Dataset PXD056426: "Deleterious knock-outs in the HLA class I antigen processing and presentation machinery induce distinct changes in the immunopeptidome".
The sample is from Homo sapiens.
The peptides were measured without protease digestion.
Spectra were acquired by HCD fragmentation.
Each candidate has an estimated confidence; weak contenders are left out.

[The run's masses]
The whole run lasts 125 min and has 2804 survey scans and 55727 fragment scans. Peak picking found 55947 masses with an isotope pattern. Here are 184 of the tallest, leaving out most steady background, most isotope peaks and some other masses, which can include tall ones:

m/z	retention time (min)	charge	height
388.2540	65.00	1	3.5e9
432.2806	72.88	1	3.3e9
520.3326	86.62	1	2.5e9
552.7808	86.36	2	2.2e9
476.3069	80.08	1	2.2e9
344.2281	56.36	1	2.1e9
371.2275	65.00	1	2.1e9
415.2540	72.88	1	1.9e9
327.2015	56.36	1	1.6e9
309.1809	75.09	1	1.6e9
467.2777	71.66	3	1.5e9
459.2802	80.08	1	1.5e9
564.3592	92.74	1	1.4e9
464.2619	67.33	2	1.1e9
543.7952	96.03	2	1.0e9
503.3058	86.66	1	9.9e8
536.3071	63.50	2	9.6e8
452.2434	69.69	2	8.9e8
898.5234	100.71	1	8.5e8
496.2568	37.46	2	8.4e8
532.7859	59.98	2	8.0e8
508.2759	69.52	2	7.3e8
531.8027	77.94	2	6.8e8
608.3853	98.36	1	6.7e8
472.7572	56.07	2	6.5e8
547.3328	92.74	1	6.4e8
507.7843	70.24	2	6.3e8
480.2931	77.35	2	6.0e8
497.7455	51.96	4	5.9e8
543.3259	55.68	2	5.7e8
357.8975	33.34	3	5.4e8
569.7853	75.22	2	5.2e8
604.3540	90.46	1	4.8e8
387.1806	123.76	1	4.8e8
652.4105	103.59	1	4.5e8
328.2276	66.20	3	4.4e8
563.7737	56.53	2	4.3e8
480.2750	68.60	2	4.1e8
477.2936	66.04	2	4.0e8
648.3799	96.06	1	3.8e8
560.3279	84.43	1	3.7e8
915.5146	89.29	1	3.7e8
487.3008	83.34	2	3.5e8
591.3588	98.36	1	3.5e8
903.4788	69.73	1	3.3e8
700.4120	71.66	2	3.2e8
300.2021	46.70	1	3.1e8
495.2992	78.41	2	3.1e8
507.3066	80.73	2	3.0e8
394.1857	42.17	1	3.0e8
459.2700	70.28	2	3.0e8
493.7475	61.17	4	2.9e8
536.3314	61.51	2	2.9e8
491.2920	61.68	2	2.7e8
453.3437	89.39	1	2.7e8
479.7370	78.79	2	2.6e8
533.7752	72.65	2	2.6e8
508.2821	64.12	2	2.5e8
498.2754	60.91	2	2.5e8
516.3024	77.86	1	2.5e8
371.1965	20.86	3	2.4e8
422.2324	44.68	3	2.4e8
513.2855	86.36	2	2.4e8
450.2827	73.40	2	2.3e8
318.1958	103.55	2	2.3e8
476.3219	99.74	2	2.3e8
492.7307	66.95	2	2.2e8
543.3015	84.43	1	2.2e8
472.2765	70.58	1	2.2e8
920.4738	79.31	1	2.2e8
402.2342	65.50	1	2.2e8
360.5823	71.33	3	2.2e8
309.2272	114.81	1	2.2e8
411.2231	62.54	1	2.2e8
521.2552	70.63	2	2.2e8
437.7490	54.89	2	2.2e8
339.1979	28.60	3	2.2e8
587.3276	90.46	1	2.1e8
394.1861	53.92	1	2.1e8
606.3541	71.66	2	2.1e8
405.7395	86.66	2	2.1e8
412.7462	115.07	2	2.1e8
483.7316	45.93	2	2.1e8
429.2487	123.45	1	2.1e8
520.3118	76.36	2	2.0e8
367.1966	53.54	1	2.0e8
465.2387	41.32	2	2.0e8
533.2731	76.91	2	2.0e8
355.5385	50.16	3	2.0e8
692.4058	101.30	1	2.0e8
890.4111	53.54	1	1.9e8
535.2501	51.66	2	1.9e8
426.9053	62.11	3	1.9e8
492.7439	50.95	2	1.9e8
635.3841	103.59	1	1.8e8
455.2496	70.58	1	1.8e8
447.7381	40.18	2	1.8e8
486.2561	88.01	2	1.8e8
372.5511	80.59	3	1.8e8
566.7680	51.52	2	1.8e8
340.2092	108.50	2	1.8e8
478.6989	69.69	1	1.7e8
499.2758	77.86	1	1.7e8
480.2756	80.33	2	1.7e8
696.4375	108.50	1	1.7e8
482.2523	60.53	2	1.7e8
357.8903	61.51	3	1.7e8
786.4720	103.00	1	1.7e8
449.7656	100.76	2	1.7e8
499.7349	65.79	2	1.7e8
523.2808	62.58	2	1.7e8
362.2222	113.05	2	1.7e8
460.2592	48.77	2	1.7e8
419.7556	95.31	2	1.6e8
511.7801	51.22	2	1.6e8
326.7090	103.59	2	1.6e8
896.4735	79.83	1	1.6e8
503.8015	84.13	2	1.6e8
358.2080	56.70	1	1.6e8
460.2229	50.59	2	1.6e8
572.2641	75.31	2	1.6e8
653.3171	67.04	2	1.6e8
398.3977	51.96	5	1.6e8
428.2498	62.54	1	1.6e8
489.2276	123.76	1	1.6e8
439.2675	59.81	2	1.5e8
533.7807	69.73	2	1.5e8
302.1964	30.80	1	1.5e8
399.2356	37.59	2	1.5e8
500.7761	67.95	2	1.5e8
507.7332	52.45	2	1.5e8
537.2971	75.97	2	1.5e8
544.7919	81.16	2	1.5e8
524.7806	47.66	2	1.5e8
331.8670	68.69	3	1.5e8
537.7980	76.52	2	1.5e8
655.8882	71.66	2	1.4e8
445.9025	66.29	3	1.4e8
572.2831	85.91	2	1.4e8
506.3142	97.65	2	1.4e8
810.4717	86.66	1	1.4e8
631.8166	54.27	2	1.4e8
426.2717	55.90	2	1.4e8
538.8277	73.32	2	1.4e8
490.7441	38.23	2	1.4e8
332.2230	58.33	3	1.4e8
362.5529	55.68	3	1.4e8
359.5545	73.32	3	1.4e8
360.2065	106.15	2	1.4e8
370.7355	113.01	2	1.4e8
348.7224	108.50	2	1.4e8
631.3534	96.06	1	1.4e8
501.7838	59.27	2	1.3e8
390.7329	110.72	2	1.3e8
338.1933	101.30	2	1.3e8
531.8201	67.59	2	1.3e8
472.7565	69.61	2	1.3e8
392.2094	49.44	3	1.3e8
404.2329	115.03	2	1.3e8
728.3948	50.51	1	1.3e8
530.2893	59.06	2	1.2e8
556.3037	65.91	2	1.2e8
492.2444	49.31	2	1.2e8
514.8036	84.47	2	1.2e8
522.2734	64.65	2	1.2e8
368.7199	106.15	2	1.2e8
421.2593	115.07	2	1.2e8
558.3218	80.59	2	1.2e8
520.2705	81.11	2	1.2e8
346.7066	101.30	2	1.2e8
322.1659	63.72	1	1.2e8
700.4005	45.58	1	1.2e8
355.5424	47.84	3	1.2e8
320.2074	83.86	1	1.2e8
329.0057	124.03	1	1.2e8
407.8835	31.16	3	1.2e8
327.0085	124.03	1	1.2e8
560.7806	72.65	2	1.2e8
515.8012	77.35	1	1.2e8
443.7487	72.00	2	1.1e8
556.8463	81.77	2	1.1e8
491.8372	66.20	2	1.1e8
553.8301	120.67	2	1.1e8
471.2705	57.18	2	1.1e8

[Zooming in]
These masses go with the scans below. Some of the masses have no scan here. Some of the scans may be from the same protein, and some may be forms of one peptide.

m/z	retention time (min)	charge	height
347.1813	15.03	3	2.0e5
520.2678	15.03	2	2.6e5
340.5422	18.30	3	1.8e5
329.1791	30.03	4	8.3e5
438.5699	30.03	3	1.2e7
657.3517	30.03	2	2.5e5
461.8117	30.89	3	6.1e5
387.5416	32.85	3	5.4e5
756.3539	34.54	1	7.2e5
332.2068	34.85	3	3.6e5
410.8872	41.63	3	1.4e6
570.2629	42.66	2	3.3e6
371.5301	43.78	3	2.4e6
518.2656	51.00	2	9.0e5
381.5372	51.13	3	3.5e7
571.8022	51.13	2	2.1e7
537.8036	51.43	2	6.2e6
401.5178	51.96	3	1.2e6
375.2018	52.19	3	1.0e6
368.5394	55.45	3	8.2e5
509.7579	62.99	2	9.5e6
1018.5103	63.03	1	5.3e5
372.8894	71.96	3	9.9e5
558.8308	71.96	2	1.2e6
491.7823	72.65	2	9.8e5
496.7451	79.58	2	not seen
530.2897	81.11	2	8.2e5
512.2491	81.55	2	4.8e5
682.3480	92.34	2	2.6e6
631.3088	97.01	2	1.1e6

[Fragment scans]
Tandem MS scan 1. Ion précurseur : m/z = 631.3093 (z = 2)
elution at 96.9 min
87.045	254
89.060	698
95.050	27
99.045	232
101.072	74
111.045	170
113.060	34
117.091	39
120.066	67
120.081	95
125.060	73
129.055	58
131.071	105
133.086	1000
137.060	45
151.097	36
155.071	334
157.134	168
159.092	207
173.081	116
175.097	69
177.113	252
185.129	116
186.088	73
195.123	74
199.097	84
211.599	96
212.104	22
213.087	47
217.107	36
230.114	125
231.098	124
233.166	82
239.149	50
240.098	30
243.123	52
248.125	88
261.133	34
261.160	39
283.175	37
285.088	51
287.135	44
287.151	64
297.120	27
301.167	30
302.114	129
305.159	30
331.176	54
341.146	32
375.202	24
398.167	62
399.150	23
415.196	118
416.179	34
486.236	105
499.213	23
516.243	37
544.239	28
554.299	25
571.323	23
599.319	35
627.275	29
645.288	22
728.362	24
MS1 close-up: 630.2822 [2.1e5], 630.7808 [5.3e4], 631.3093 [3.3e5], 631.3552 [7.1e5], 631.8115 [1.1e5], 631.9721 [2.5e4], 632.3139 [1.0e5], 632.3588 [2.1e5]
Possible sequences: {"ALWDIETGQQT": "high"}
Peak identities:
  101.072 imm Q
  120.066 y1
  157.134 a2
  159.092 imm W
  185.129 b2
  230.114 y2-H2O
  231.098 y2-NH3
  248.125 y2
  415.196 y4-H2O
  416.179 y4-NH3
  486.236 b4
  516.243 y5-H2O
  571.323 a5
  599.319 b5
  645.288 y6-H2O
  728.362 b6

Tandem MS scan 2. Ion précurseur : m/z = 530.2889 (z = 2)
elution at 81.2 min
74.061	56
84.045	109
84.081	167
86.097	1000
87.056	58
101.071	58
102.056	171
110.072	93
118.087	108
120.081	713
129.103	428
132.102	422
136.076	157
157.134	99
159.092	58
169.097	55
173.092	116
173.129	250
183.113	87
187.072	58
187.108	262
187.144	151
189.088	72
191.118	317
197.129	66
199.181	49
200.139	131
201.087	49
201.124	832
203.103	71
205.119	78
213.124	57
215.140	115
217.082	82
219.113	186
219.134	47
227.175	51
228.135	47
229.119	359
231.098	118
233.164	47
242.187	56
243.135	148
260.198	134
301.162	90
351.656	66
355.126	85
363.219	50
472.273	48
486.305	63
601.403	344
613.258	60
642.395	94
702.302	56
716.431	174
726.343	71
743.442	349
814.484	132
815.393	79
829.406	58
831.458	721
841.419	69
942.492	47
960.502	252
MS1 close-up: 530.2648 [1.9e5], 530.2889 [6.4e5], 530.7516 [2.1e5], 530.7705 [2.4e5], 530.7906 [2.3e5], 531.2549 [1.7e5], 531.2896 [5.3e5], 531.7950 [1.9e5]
Possible sequences: {"VEDDSRLLL": "high"}
Peak identities:
  84.045 imm E-H2O
  86.097 imm L/I
  102.056 imm E
  132.102 y1
  201.124 a2
  227.175 y2-H2O
  229.119 b2
  351.656 b6++
  601.403 y5
  702.302 b6
  716.431 y6
  815.393 b7
  831.458 y7
  942.492 y8-H2O
  960.502 y8

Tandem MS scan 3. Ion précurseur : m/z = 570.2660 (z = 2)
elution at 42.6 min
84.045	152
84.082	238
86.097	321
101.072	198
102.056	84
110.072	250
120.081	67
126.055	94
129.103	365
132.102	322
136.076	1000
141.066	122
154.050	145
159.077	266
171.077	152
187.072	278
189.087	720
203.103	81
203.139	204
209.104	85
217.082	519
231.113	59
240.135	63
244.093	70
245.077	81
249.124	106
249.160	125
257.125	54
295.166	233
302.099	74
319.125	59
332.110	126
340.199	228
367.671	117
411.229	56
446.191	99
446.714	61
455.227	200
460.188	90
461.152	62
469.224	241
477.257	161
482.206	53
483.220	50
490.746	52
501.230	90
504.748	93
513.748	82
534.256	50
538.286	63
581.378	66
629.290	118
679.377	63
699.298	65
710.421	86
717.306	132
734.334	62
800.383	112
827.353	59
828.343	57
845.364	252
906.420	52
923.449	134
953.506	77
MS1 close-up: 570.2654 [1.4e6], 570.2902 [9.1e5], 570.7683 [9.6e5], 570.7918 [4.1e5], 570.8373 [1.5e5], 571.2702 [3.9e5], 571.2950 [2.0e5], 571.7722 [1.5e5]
Possible sequences: {"SEDEKQQYL": "high"}
Peak identities:
  84.045 imm E-H2O
  84.082 imm K-NH3
  86.097 imm L/I
  101.072 imm Q
  102.056 imm E
  132.102 y1
  136.076 imm Y
  189.087 a2
  217.082 b2
  245.077 internal ED
  257.125 internal QQ
  295.166 y2
  332.110 b3
  461.152 b4
  501.230 internal DEKQ
  534.256 y4-NH3
  679.377 y5
  699.298 b6-H2O
  717.306 b6
  827.353 b7-H2O
  828.343 b7-NH3
  845.364 b7
  906.420 y7-NH3
  923.449 y7

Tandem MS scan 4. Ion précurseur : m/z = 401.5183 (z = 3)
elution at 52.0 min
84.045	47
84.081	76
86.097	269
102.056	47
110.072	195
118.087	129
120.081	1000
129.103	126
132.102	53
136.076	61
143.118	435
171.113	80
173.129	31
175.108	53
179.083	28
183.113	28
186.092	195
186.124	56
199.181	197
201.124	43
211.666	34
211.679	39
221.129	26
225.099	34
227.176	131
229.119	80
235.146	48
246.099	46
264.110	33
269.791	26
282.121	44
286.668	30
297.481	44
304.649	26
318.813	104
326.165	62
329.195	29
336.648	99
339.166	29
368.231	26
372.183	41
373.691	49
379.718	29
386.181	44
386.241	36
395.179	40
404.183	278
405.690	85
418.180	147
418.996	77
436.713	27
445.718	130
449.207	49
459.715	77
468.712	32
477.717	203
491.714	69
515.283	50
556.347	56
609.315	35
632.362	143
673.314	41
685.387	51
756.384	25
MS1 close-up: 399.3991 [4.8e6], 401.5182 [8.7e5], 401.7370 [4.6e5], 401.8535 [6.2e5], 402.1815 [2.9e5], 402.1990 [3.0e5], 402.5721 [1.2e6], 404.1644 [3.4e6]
Possible sequences: no peptide assigned

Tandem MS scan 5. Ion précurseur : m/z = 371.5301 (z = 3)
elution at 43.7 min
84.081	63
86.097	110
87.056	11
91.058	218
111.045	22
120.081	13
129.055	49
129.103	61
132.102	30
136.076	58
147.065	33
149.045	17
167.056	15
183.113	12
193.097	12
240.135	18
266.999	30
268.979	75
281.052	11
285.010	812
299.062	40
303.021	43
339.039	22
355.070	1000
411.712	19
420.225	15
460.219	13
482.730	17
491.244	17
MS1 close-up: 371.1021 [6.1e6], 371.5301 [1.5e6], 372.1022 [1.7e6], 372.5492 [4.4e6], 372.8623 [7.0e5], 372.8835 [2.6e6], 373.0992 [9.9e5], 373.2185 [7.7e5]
Possible sequences: {"KEFKNGYNL": "low"}
Peak identities:
  84.081 imm K-NH3
  86.097 imm L/I
  87.056 imm N
  120.081 imm F
  132.102 y1
  136.076 imm Y
  240.135 b2-H2O
  482.730 b8-NH3++
  491.244 b8++

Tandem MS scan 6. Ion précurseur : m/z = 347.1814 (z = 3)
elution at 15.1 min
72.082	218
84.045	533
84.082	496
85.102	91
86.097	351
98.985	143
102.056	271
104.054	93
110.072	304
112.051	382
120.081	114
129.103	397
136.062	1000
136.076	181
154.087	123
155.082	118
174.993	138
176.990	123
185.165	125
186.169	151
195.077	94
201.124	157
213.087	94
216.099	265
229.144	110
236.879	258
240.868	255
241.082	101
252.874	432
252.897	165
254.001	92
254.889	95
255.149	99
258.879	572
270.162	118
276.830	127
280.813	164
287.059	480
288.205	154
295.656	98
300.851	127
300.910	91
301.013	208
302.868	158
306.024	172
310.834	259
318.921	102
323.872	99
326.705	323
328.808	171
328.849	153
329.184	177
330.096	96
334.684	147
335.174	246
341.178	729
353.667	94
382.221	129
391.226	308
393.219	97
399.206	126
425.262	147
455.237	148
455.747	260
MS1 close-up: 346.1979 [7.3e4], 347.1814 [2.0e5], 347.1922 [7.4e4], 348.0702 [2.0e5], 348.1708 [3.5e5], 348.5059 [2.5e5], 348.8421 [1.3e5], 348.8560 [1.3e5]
Possible sequences: {"EEERAHRL": "high"}
Peak identities:
  84.045 imm E-H2O
  86.097 imm L/I
  102.056 a1
  110.072 imm H
  241.082 b2-H2O
  288.205 y2
  326.705 y5++
  341.178 precursor-H2O+++
  382.221 y6-H2O++
  391.226 y6++
  425.262 y3
  455.747 y7++

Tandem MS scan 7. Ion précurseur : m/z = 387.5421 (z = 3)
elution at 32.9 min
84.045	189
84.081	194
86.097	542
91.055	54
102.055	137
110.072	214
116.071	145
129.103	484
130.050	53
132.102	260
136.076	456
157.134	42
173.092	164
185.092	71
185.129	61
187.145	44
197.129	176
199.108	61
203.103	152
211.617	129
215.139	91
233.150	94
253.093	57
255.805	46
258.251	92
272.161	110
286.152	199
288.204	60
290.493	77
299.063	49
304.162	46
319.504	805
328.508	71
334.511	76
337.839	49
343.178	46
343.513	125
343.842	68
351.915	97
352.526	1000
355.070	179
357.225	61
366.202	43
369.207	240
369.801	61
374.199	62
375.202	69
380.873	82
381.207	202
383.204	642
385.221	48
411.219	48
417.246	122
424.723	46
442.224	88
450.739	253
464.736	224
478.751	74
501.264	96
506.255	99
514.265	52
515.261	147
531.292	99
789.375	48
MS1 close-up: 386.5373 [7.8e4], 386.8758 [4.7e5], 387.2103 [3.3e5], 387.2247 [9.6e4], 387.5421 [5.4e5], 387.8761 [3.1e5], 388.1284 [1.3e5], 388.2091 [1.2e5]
Possible sequences: {"REVKDHYTL": "high"}
Peak identities:
  84.045 imm E-H2O
  84.081 imm K-NH3
  86.097 imm L/I
  102.055 imm E
  110.072 imm H
  132.102 y1
  136.076 imm Y
  215.139 y2-H2O
  233.150 y2
  286.152 b2
  357.225 a3
  374.199 b6-H2O++
  383.204 b6++
  385.221 b3
  464.736 b7++
  506.255 b8-H2O++
  515.261 b8++

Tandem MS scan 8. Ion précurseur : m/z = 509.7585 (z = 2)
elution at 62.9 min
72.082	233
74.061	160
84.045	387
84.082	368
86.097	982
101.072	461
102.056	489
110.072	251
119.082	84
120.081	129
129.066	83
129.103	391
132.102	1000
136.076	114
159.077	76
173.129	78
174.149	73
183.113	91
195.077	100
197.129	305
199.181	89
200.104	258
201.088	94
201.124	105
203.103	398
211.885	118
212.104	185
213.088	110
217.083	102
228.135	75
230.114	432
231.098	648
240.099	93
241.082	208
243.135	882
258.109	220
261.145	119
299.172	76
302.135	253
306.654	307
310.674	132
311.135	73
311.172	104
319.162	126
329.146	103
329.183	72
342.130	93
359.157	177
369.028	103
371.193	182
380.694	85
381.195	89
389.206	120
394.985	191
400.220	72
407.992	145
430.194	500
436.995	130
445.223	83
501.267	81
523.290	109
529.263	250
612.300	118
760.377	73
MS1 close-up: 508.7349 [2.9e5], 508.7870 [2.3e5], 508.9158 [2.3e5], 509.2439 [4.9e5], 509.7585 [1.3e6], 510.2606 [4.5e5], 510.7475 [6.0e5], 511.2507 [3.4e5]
Possible sequences: {"TEAQVTQEL": "high"}
Peak identities:
  72.082 imm V
  74.061 a1
  84.045 imm E-H2O
  86.097 imm L/I
  101.072 imm Q
  102.056 imm E
  132.102 y1
  173.129 internal VT-CO
  183.113 internal VT-H2O
  200.104 internal AQ
  201.088 internal EA
  201.124 internal VT
  203.103 a2
  212.104 internal TQ-H2O
  213.088 b2-H2O
  228.135 internal QV
  230.114 internal TQ
  231.098 b2
  240.099 internal QE-H2O
  243.135 y2-H2O
  258.109 internal QE
  261.145 y2
  299.172 internal AQV
  302.135 b3
  311.135 internal EAQ-H2O
  311.172 internal QVT-H2O
  329.146 internal EAQ
  329.183 internal QVT
  359.157 internal TQE
  371.193 y3-H2O
  389.206 y3
  400.220 internal AQVT
  430.194 b4
  501.267 a5
  529.263 b5
  612.300 b6-H2O

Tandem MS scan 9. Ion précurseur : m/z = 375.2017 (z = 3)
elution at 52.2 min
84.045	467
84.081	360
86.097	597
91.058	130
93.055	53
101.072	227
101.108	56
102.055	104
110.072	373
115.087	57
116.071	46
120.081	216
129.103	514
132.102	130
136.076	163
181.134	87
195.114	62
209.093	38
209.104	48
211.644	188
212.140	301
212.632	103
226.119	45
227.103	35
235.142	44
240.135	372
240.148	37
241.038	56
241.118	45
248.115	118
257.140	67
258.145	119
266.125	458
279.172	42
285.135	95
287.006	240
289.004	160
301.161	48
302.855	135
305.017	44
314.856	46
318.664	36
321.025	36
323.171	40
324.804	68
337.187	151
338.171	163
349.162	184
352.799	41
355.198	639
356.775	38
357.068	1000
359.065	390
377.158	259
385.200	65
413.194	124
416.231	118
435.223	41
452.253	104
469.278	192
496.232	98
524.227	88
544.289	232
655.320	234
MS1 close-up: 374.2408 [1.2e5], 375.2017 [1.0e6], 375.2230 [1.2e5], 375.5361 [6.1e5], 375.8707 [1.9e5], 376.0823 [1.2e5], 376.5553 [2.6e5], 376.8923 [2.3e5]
Possible sequences: {"KEPPQGAHFL": "high"}
Peak identities:
  84.045 imm E-H2O
  84.081 imm K-NH3
  86.097 imm L/I
  101.072 imm Q
  101.108 a1
  102.055 imm E
  110.072 imm H
  120.081 imm F
  132.102 y1
  240.135 b2-H2O
  241.118 b2-NH3
  257.140 y7+++
  258.145 b2
  266.125 internal GAH
  279.172 y2
  323.171 internal PPQ
  337.187 b3-H2O
  338.171 b3-NH3
  355.198 b3
  385.200 y7++
  413.194 internal GAHF
  416.231 y3
  435.223 b4-NH3
  452.253 b4
  544.289 y5
  655.320 y6-NH3

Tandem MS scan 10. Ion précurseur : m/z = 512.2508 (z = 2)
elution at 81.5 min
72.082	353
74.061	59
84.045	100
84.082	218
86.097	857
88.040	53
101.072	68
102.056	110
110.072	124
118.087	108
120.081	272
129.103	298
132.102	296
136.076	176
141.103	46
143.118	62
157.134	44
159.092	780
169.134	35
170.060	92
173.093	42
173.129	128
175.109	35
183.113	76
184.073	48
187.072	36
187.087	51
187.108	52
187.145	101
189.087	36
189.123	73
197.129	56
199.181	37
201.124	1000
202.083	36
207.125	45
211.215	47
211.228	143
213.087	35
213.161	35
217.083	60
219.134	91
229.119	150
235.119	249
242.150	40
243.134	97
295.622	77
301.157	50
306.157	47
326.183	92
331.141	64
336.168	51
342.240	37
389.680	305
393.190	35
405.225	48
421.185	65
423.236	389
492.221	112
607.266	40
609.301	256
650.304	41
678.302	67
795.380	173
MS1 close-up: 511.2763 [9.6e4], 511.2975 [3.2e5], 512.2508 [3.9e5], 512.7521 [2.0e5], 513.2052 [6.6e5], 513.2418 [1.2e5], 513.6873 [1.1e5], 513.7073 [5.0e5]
Possible sequences: {"DLWGEPHAV": "high"}
Peak identities:
  72.082 imm V
  84.045 imm E-H2O
  86.097 imm L/I
  88.040 a1
  102.056 imm E
  110.072 imm H
  118.087 y1
  159.092 imm W
  187.072 internal GE
  189.123 y2
  201.124 a2
  207.125 internal PH-CO
  229.119 b2
  235.119 internal PH
  306.157 internal PHA
  326.183 y3
  405.225 y4-H2O
  421.185 internal GEPH
  423.236 y4
  609.301 y6
  795.380 y7

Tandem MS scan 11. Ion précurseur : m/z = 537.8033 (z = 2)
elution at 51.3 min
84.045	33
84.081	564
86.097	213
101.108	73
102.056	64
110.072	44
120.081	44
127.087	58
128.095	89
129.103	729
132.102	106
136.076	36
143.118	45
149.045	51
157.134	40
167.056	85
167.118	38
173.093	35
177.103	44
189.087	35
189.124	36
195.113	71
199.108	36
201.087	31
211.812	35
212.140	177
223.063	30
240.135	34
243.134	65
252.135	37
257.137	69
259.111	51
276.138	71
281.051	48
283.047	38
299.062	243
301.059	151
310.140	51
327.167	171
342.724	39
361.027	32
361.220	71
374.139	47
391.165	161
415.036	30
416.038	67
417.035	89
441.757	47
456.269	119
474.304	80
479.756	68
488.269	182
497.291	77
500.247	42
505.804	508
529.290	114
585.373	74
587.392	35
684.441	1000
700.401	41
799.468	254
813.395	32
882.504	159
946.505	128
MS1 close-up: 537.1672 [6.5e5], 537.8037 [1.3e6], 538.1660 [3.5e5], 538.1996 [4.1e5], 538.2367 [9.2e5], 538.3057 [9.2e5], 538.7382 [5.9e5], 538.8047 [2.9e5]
Possible sequences: {"KM[Oxidation]DPIISRV": "high"}
Peak identities:
  84.081 imm K-NH3
  86.097 imm L/I
  101.108 a1
  212.140 b2-CH4SO
  259.111 b2-NH3
  276.138 b2
  327.167 b3-CH4SO
  342.724 y6++
  361.220 y3
  374.139 b3-NH3
  391.165 b3
  474.304 y4
  505.804 precursor-CH4SO++
  529.290 precursor-NH3++
  587.392 y5
  684.441 y6
  799.468 y7
  882.504 y8-CH4SO
  946.505 y8

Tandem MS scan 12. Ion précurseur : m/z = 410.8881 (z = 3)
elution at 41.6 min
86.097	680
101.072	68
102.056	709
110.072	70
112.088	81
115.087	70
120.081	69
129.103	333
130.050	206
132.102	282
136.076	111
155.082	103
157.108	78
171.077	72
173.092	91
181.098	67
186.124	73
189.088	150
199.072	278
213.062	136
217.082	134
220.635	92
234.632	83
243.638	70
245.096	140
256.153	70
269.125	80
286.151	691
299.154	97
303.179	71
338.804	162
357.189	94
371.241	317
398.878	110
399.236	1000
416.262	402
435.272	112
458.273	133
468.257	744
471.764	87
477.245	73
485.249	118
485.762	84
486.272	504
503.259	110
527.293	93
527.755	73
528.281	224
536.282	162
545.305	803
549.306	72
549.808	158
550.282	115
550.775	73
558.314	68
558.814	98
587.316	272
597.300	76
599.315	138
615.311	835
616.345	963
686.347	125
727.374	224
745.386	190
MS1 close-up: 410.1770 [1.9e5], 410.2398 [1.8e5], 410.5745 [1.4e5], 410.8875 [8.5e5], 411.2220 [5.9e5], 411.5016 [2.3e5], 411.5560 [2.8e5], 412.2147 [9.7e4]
Possible sequences: {"RELSEAERQL": "high"}
Peak identities:
  86.097 imm L/I
  101.072 imm Q
  102.056 imm E
  112.088 imm R-NH3
  132.102 y1
  189.088 internal SE-CO
  199.072 internal SE-H2O
  217.082 internal SE
  234.632 b4-H2O++
  243.638 b4++
  269.125 b2-NH3
  286.151 b2
  299.154 b5-H2O++
  357.189 internal AER
  371.241 a3
  399.236 b3
  416.262 y3
  458.273 a4
  468.257 b4-H2O
  477.245 b8-H2O++
  485.249 internal AERQ
  486.272 b4
  527.293 y4-H2O
  528.281 y4-NH3
  545.305 y4
  550.282 b9++
  587.316 a5
  597.300 b5-H2O
  599.315 y5-NH3
  615.311 b5
  616.345 y5
  686.347 b6
  727.374 y6-H2O
  745.386 y6

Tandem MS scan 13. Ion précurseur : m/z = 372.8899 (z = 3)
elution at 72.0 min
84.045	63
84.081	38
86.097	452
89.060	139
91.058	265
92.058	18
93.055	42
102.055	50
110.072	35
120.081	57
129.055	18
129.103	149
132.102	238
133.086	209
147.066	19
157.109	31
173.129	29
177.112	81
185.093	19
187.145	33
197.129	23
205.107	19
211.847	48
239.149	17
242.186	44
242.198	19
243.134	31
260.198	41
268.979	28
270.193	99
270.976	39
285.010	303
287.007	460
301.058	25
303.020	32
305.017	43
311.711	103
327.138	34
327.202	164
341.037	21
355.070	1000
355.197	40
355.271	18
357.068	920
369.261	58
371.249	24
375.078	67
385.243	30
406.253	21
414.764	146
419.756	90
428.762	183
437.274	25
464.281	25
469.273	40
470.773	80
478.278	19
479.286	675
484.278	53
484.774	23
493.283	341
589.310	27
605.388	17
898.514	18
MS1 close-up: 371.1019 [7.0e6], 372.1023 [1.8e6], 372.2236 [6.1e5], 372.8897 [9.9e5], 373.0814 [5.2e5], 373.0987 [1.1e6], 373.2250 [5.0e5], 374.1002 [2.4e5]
Possible sequences: {"RIVPRFSEL": "high"}
Peak identities:
  84.045 imm E-H2O
  86.097 imm L/I
  102.055 imm E
  120.081 imm F
  132.102 y1
  242.198 a2
  243.134 y2-H2O
  270.193 b2
  311.711 b5++
  369.261 b3
  385.243 b6++
  419.756 b7-H2O++
  428.762 b7++
  484.278 b8-H2O++
  484.774 b8-NH3++
  493.283 b8++
  605.388 b5-NH3

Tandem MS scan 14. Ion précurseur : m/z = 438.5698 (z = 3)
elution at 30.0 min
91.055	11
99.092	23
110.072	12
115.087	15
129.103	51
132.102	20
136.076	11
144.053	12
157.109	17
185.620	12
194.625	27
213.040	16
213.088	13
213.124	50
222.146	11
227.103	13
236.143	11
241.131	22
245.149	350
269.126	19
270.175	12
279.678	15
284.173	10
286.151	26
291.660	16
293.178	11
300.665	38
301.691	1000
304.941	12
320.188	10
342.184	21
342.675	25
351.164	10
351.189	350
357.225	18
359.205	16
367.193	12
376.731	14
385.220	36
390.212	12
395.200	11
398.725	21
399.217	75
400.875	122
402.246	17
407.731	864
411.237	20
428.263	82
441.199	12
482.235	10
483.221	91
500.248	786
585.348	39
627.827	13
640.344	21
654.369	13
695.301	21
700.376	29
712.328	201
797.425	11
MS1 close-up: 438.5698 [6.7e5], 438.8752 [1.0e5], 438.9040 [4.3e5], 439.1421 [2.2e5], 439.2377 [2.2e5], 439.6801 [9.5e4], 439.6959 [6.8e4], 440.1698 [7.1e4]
Possible sequences: {"REVDPDGRRTL": "high"}
Peak identities:
  132.102 y1
  213.088 internal DP
  269.126 b2-NH3
  286.151 b2
  293.178 y5-NH3++
  301.691 y5++
  357.225 a3
  359.205 y6++
  385.220 b3
  398.725 y7-H2O++
  399.217 y7-NH3++
  407.731 y7++
  441.199 internal EVDP
  482.235 b4-H2O
  483.221 b4-NH3
  500.248 b4
  585.348 y5-NH3
  695.301 b6-NH3
  700.376 y6-NH3
  712.328 b6
  797.425 y7-NH3

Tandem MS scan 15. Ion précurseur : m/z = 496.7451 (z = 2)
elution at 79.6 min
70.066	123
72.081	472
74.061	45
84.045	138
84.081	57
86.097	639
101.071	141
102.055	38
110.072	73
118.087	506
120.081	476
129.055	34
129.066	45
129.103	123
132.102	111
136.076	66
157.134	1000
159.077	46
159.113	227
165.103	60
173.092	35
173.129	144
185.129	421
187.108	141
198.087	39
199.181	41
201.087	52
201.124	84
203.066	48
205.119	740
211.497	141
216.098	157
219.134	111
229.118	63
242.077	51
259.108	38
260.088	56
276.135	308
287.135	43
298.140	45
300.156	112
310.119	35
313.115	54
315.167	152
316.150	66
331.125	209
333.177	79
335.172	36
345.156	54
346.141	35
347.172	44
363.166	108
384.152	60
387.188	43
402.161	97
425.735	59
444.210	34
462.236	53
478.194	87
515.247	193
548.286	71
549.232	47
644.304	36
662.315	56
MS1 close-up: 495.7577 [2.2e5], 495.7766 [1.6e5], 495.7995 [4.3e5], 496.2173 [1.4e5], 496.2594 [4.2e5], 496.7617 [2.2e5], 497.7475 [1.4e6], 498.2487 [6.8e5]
Possible sequences: no confident match

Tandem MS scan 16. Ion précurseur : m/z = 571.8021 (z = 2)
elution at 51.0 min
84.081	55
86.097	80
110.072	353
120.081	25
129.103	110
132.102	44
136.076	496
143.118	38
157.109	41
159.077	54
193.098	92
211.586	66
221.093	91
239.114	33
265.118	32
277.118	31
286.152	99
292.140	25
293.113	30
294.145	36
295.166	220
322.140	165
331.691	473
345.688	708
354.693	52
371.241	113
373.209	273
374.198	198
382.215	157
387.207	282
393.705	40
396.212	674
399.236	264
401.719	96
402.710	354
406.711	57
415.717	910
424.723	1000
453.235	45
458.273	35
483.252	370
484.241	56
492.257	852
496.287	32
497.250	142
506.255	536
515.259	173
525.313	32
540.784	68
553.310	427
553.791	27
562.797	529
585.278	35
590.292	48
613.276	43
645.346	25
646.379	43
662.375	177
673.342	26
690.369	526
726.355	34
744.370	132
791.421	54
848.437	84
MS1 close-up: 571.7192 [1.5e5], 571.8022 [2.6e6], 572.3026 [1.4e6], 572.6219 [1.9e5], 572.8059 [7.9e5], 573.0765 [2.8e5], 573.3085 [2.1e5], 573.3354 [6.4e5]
Possible sequences: {"RELPGHTGYL": "high"}
Peak identities:
  86.097 imm L/I
  110.072 imm H
  132.102 y1
  136.076 imm Y
  159.077 internal TG
  193.098 internal GY-CO
  221.093 internal GY
  239.114 internal HT
  286.152 b2
  292.140 internal PGH
  295.166 y2
  322.140 internal TGY
  345.688 b6++
  371.241 a3
  387.207 b7-H2O++
  396.212 b7++
  399.236 b3
  415.717 b8-H2O++
  424.723 b8++
  453.235 y4
  496.287 b4
  497.250 b9-H2O++
  506.255 b9++
  525.313 a5
  553.310 b5
  562.797 precursor-H2O++
  590.292 y5
  613.276 internal PGHTGY
  662.375 a6
  673.342 b6-NH3
  690.369 b6
  726.355 y7-H2O
  744.370 y7
  791.421 b7
  848.437 b8

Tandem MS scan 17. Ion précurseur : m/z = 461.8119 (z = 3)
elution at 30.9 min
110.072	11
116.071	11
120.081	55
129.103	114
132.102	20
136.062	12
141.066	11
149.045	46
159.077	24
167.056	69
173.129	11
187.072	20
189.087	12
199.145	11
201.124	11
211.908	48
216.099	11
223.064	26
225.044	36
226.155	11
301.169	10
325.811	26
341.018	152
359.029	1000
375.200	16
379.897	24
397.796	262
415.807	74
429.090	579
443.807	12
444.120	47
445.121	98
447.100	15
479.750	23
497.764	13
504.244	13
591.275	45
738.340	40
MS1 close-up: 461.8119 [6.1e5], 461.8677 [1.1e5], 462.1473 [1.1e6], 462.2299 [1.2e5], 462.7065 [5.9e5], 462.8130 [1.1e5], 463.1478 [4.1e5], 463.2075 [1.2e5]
Possible sequences: no reliable match

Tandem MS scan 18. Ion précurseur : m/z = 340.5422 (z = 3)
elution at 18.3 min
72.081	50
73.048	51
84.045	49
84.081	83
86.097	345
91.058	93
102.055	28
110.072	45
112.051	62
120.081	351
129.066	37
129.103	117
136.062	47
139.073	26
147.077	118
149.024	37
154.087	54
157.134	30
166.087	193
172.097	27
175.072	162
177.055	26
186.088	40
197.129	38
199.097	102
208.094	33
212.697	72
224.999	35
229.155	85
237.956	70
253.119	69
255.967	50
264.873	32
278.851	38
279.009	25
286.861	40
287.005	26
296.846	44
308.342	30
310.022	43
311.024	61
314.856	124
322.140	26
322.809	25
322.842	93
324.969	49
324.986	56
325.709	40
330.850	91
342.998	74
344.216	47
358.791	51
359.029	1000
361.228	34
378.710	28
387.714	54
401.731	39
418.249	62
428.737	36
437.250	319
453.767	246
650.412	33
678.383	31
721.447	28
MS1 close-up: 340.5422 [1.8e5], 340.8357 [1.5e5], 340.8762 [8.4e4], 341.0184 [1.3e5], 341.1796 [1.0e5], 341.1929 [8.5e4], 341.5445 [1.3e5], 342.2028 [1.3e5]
Possible sequences: {"IANAHRKPL": "high"}
Peak identities:
  84.081 imm K-NH3
  86.097 imm L/I
  110.072 imm H
  157.134 a2
  229.155 y2
  325.709 y5++
  361.228 y6++
  418.249 y7++
  453.767 y8++
  650.412 y5
  721.447 y6

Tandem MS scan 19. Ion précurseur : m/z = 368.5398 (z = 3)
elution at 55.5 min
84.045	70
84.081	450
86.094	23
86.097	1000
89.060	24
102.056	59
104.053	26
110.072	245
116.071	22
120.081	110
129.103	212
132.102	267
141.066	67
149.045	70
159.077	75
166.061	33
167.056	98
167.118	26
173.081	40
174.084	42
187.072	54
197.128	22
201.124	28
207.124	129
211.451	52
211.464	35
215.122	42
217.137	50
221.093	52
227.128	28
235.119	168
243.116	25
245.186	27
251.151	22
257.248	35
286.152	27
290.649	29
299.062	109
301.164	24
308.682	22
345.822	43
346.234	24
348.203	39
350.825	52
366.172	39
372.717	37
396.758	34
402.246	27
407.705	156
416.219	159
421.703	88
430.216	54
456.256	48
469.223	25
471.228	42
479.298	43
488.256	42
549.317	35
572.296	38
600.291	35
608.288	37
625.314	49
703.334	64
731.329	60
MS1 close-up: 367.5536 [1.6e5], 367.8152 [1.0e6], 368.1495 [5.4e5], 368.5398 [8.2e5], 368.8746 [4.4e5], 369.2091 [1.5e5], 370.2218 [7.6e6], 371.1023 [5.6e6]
Possible sequences: {"KMLDHPHII": "high"}
Peak identities:
  84.081 imm K-NH3
  86.097 imm L/I
  104.053 imm M
  110.072 imm H
  132.102 y1
  243.116 b2-NH3
  245.186 y2
  308.682 y5++
  348.203 internal PHI
  421.703 b7-NH3++
  430.216 b7++
  471.228 b4-NH3
  479.298 y4
  488.256 b4
  608.288 b5-NH3
  625.314 b5

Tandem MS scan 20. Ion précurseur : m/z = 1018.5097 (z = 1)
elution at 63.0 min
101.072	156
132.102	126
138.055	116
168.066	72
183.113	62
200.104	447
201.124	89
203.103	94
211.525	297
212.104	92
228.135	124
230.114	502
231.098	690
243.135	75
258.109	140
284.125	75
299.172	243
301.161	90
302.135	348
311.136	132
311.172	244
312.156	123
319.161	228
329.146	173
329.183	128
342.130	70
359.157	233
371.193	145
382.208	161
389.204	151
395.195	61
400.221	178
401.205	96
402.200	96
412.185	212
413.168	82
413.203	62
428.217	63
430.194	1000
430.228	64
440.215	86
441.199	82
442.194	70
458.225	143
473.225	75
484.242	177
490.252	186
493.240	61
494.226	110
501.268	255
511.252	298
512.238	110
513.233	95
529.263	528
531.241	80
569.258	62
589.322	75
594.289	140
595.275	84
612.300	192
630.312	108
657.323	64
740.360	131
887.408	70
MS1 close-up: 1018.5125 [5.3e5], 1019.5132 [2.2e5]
Same neutral mass as scan 8, in a different charge state and at about the same time. Recurring here: scan 8's b2, b3, b4, b5, y1 and y3.
Possible sequences: {"TEAQVTQEL": "high"}
Peak identities:
  101.072 imm Q
  132.102 y1
  183.113 internal VT-H2O
  200.104 internal AQ
  201.124 internal VT
  203.103 a2
  212.104 internal TQ-H2O
  228.135 internal QV
  230.114 internal TQ
  231.098 b2
  243.135 y2-H2O
  258.109 internal QE
  299.172 internal AQV
  302.135 b3
  311.136 internal EAQ-H2O
  311.172 internal QVT-H2O
  329.146 internal EAQ
  329.183 internal QVT
  359.157 internal TQE
  371.193 y3-H2O
  389.204 y3
  400.221 internal AQVT
  402.200 a4
  412.185 b4-H2O
  413.168 b4-NH3
  428.217 internal EAQV
  430.194 b4
  458.225 internal VTQE
  473.225 y4-NH3
  490.252 y4
  501.268 a5
  511.252 b5-H2O
  512.238 b5-NH3
  529.263 b5
  589.322 y5
  612.300 b6-H2O
  630.312 b6
  740.360 b7-H2O
  887.408 b8

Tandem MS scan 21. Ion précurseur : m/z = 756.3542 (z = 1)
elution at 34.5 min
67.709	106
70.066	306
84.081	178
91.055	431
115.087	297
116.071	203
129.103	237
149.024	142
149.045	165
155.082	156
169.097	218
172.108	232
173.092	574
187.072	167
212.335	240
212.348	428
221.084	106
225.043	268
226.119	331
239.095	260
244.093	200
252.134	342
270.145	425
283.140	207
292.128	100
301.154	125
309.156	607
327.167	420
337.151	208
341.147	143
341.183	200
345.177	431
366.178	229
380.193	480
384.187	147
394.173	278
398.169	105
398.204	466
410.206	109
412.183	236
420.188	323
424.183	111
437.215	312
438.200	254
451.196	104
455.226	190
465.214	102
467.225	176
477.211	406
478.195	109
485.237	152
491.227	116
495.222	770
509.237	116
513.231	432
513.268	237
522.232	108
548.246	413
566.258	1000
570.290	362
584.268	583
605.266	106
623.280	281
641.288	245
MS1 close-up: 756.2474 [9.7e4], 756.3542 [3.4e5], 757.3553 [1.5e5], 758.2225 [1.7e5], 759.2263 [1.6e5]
Possible sequences: {"GEGPATAGP": "high"}
Peak identities:
  70.066 imm P
  116.071 y1
  155.082 y2-H2O
  169.097 internal PA
  173.092 y2
  187.072 b2
  226.119 y3-H2O
  244.093 b3
  252.134 internal PAT-H2O
  270.145 internal PAT
  327.167 y4-H2O
  341.147 b4
  341.183 internal PATA
  345.177 y4
  384.187 a5
  394.173 b5-H2O
  398.204 y5-H2O
  412.183 b5
  485.237 a6
  495.222 b6-H2O
  513.231 b6
  513.268 y6
  566.258 b7-H2O
  570.290 y7
  584.268 b7
  623.280 b8-H2O
  641.288 b8

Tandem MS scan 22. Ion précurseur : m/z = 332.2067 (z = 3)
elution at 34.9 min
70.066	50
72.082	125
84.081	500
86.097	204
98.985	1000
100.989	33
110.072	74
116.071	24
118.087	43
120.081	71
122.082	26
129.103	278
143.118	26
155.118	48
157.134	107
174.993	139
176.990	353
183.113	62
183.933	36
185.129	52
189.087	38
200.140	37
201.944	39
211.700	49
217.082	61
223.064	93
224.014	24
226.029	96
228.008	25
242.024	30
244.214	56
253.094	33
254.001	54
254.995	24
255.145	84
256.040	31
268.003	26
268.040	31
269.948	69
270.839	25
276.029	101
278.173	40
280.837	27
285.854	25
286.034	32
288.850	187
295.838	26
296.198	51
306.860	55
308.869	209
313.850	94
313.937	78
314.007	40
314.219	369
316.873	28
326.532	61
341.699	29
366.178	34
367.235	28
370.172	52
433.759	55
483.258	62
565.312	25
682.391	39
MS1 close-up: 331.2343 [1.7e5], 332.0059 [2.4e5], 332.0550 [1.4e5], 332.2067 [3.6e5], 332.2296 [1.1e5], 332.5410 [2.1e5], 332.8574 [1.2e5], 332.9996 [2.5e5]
Possible sequences: {"KALAKLDHV": "high"}
Peak identities:
  72.082 imm V
  84.081 imm K-NH3
  86.097 imm L/I
  110.072 imm H
  118.087 y1
  183.113 b2-NH3
  200.140 b2
  255.145 y2
  296.198 b3-NH3
  326.532 precursor-NH3+++
  341.699 y6++
  367.235 b4-NH3
  370.172 y3
  433.759 y8++
  483.258 y4
  682.391 y6

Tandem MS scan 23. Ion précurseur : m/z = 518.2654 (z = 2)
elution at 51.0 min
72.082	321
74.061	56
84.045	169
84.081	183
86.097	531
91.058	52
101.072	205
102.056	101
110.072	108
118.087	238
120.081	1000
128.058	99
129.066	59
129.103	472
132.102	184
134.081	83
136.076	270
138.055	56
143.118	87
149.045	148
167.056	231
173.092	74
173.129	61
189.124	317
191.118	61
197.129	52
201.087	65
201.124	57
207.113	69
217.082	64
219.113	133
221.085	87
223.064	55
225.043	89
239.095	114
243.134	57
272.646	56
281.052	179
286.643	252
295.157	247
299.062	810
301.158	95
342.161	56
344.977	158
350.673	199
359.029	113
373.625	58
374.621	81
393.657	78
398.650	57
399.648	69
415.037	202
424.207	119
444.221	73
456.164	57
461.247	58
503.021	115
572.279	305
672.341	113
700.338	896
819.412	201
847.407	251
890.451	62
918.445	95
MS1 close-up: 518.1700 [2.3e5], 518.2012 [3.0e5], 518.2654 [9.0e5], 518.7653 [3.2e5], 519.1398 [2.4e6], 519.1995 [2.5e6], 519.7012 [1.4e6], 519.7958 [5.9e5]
Possible sequences: {"RETGQQFAV": "high"}
Peak identities:
  72.082 imm V
  74.061 imm T
  84.045 imm E-H2O
  101.072 imm Q
  102.056 imm E
  118.087 y1
  120.081 imm F
  189.124 y2
  286.643 b5++
  342.161 b6-NH3++
  350.673 b6++
  424.207 b7++
  444.221 b4
  572.279 b5
  672.341 a6
  700.338 b6
  819.412 a7
  847.407 b7
  890.451 a8
  918.445 b8

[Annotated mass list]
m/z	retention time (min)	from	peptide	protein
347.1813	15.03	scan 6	EEERAHRL	BRD2
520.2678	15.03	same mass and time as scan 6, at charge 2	EEERAHRL	BRD2
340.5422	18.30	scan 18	IANAHRKPL	HSPD1
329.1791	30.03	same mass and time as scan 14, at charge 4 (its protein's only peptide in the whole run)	REVDPDGRRTL	DNM1L (rests on one peptide)
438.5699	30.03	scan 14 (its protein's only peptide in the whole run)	REVDPDGRRTL	DNM1L (rests on one peptide)
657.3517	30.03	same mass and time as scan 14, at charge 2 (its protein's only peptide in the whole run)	REVDPDGRRTL	DNM1L (rests on one peptide)
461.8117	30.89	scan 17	unknown	-
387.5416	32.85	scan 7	REVKDHYTL	FAT1
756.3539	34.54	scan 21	GEGPATAGP	CASKIN2
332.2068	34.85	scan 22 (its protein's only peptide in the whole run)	KALAKLDHV	EIF2AK2 (rests on one peptide)
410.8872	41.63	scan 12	RELSEAERQL	TUT1
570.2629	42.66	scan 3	SEDEKQQYL	PDS5A
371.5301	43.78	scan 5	KEFKNGYNL (uncertain)	MAZ, if the peptide is right
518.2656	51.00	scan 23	RETGQQFAV	CASK
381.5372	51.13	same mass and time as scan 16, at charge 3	RELPGHTGYL	GNB2 (or a close relative)
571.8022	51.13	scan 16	RELPGHTGYL	GNB2 (or a close relative)
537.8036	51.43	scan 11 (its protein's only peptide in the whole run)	KM[Oxidation]DPIISRV	BTG2 (rests on one peptide)
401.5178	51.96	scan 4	unknown	-
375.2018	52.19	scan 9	KEPPQGAHFL	DHFR (or a close relative)
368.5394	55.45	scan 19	KMLDHPHII	SIK2
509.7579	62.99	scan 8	TEAQVTQEL	TUT1
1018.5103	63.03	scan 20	TEAQVTQEL	TUT1
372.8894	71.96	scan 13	RIVPRFSEL	CCT5
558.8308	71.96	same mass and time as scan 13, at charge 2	RIVPRFSEL	CCT5
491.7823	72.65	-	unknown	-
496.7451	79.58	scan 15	unknown	-
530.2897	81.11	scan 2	VEDDSRLLL	CHD2
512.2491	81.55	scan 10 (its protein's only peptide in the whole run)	DLWGEPHAV	PALD1 (rests on one peptide)
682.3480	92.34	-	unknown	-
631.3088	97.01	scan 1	ALWDIETGQQT	GNB2 (or a close relative)

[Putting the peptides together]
- Scans 1 and 16: 2 peptides of Guanine nucleotide-binding protein G(I)/G(S)/G(T) subunit beta-2 (GNB2, P62879). These scans cover residues 137-146 and 167-177 of its 340 residues. Each could also come from a close relative.
- Scans 8, 12 and 20: 2 peptides of Speckle targeted PIP5K1A-regulated poly(A) polymerase (TUT1, Q9H6E5). These scans cover residues 170-179 and 806-814 of its 874 residues.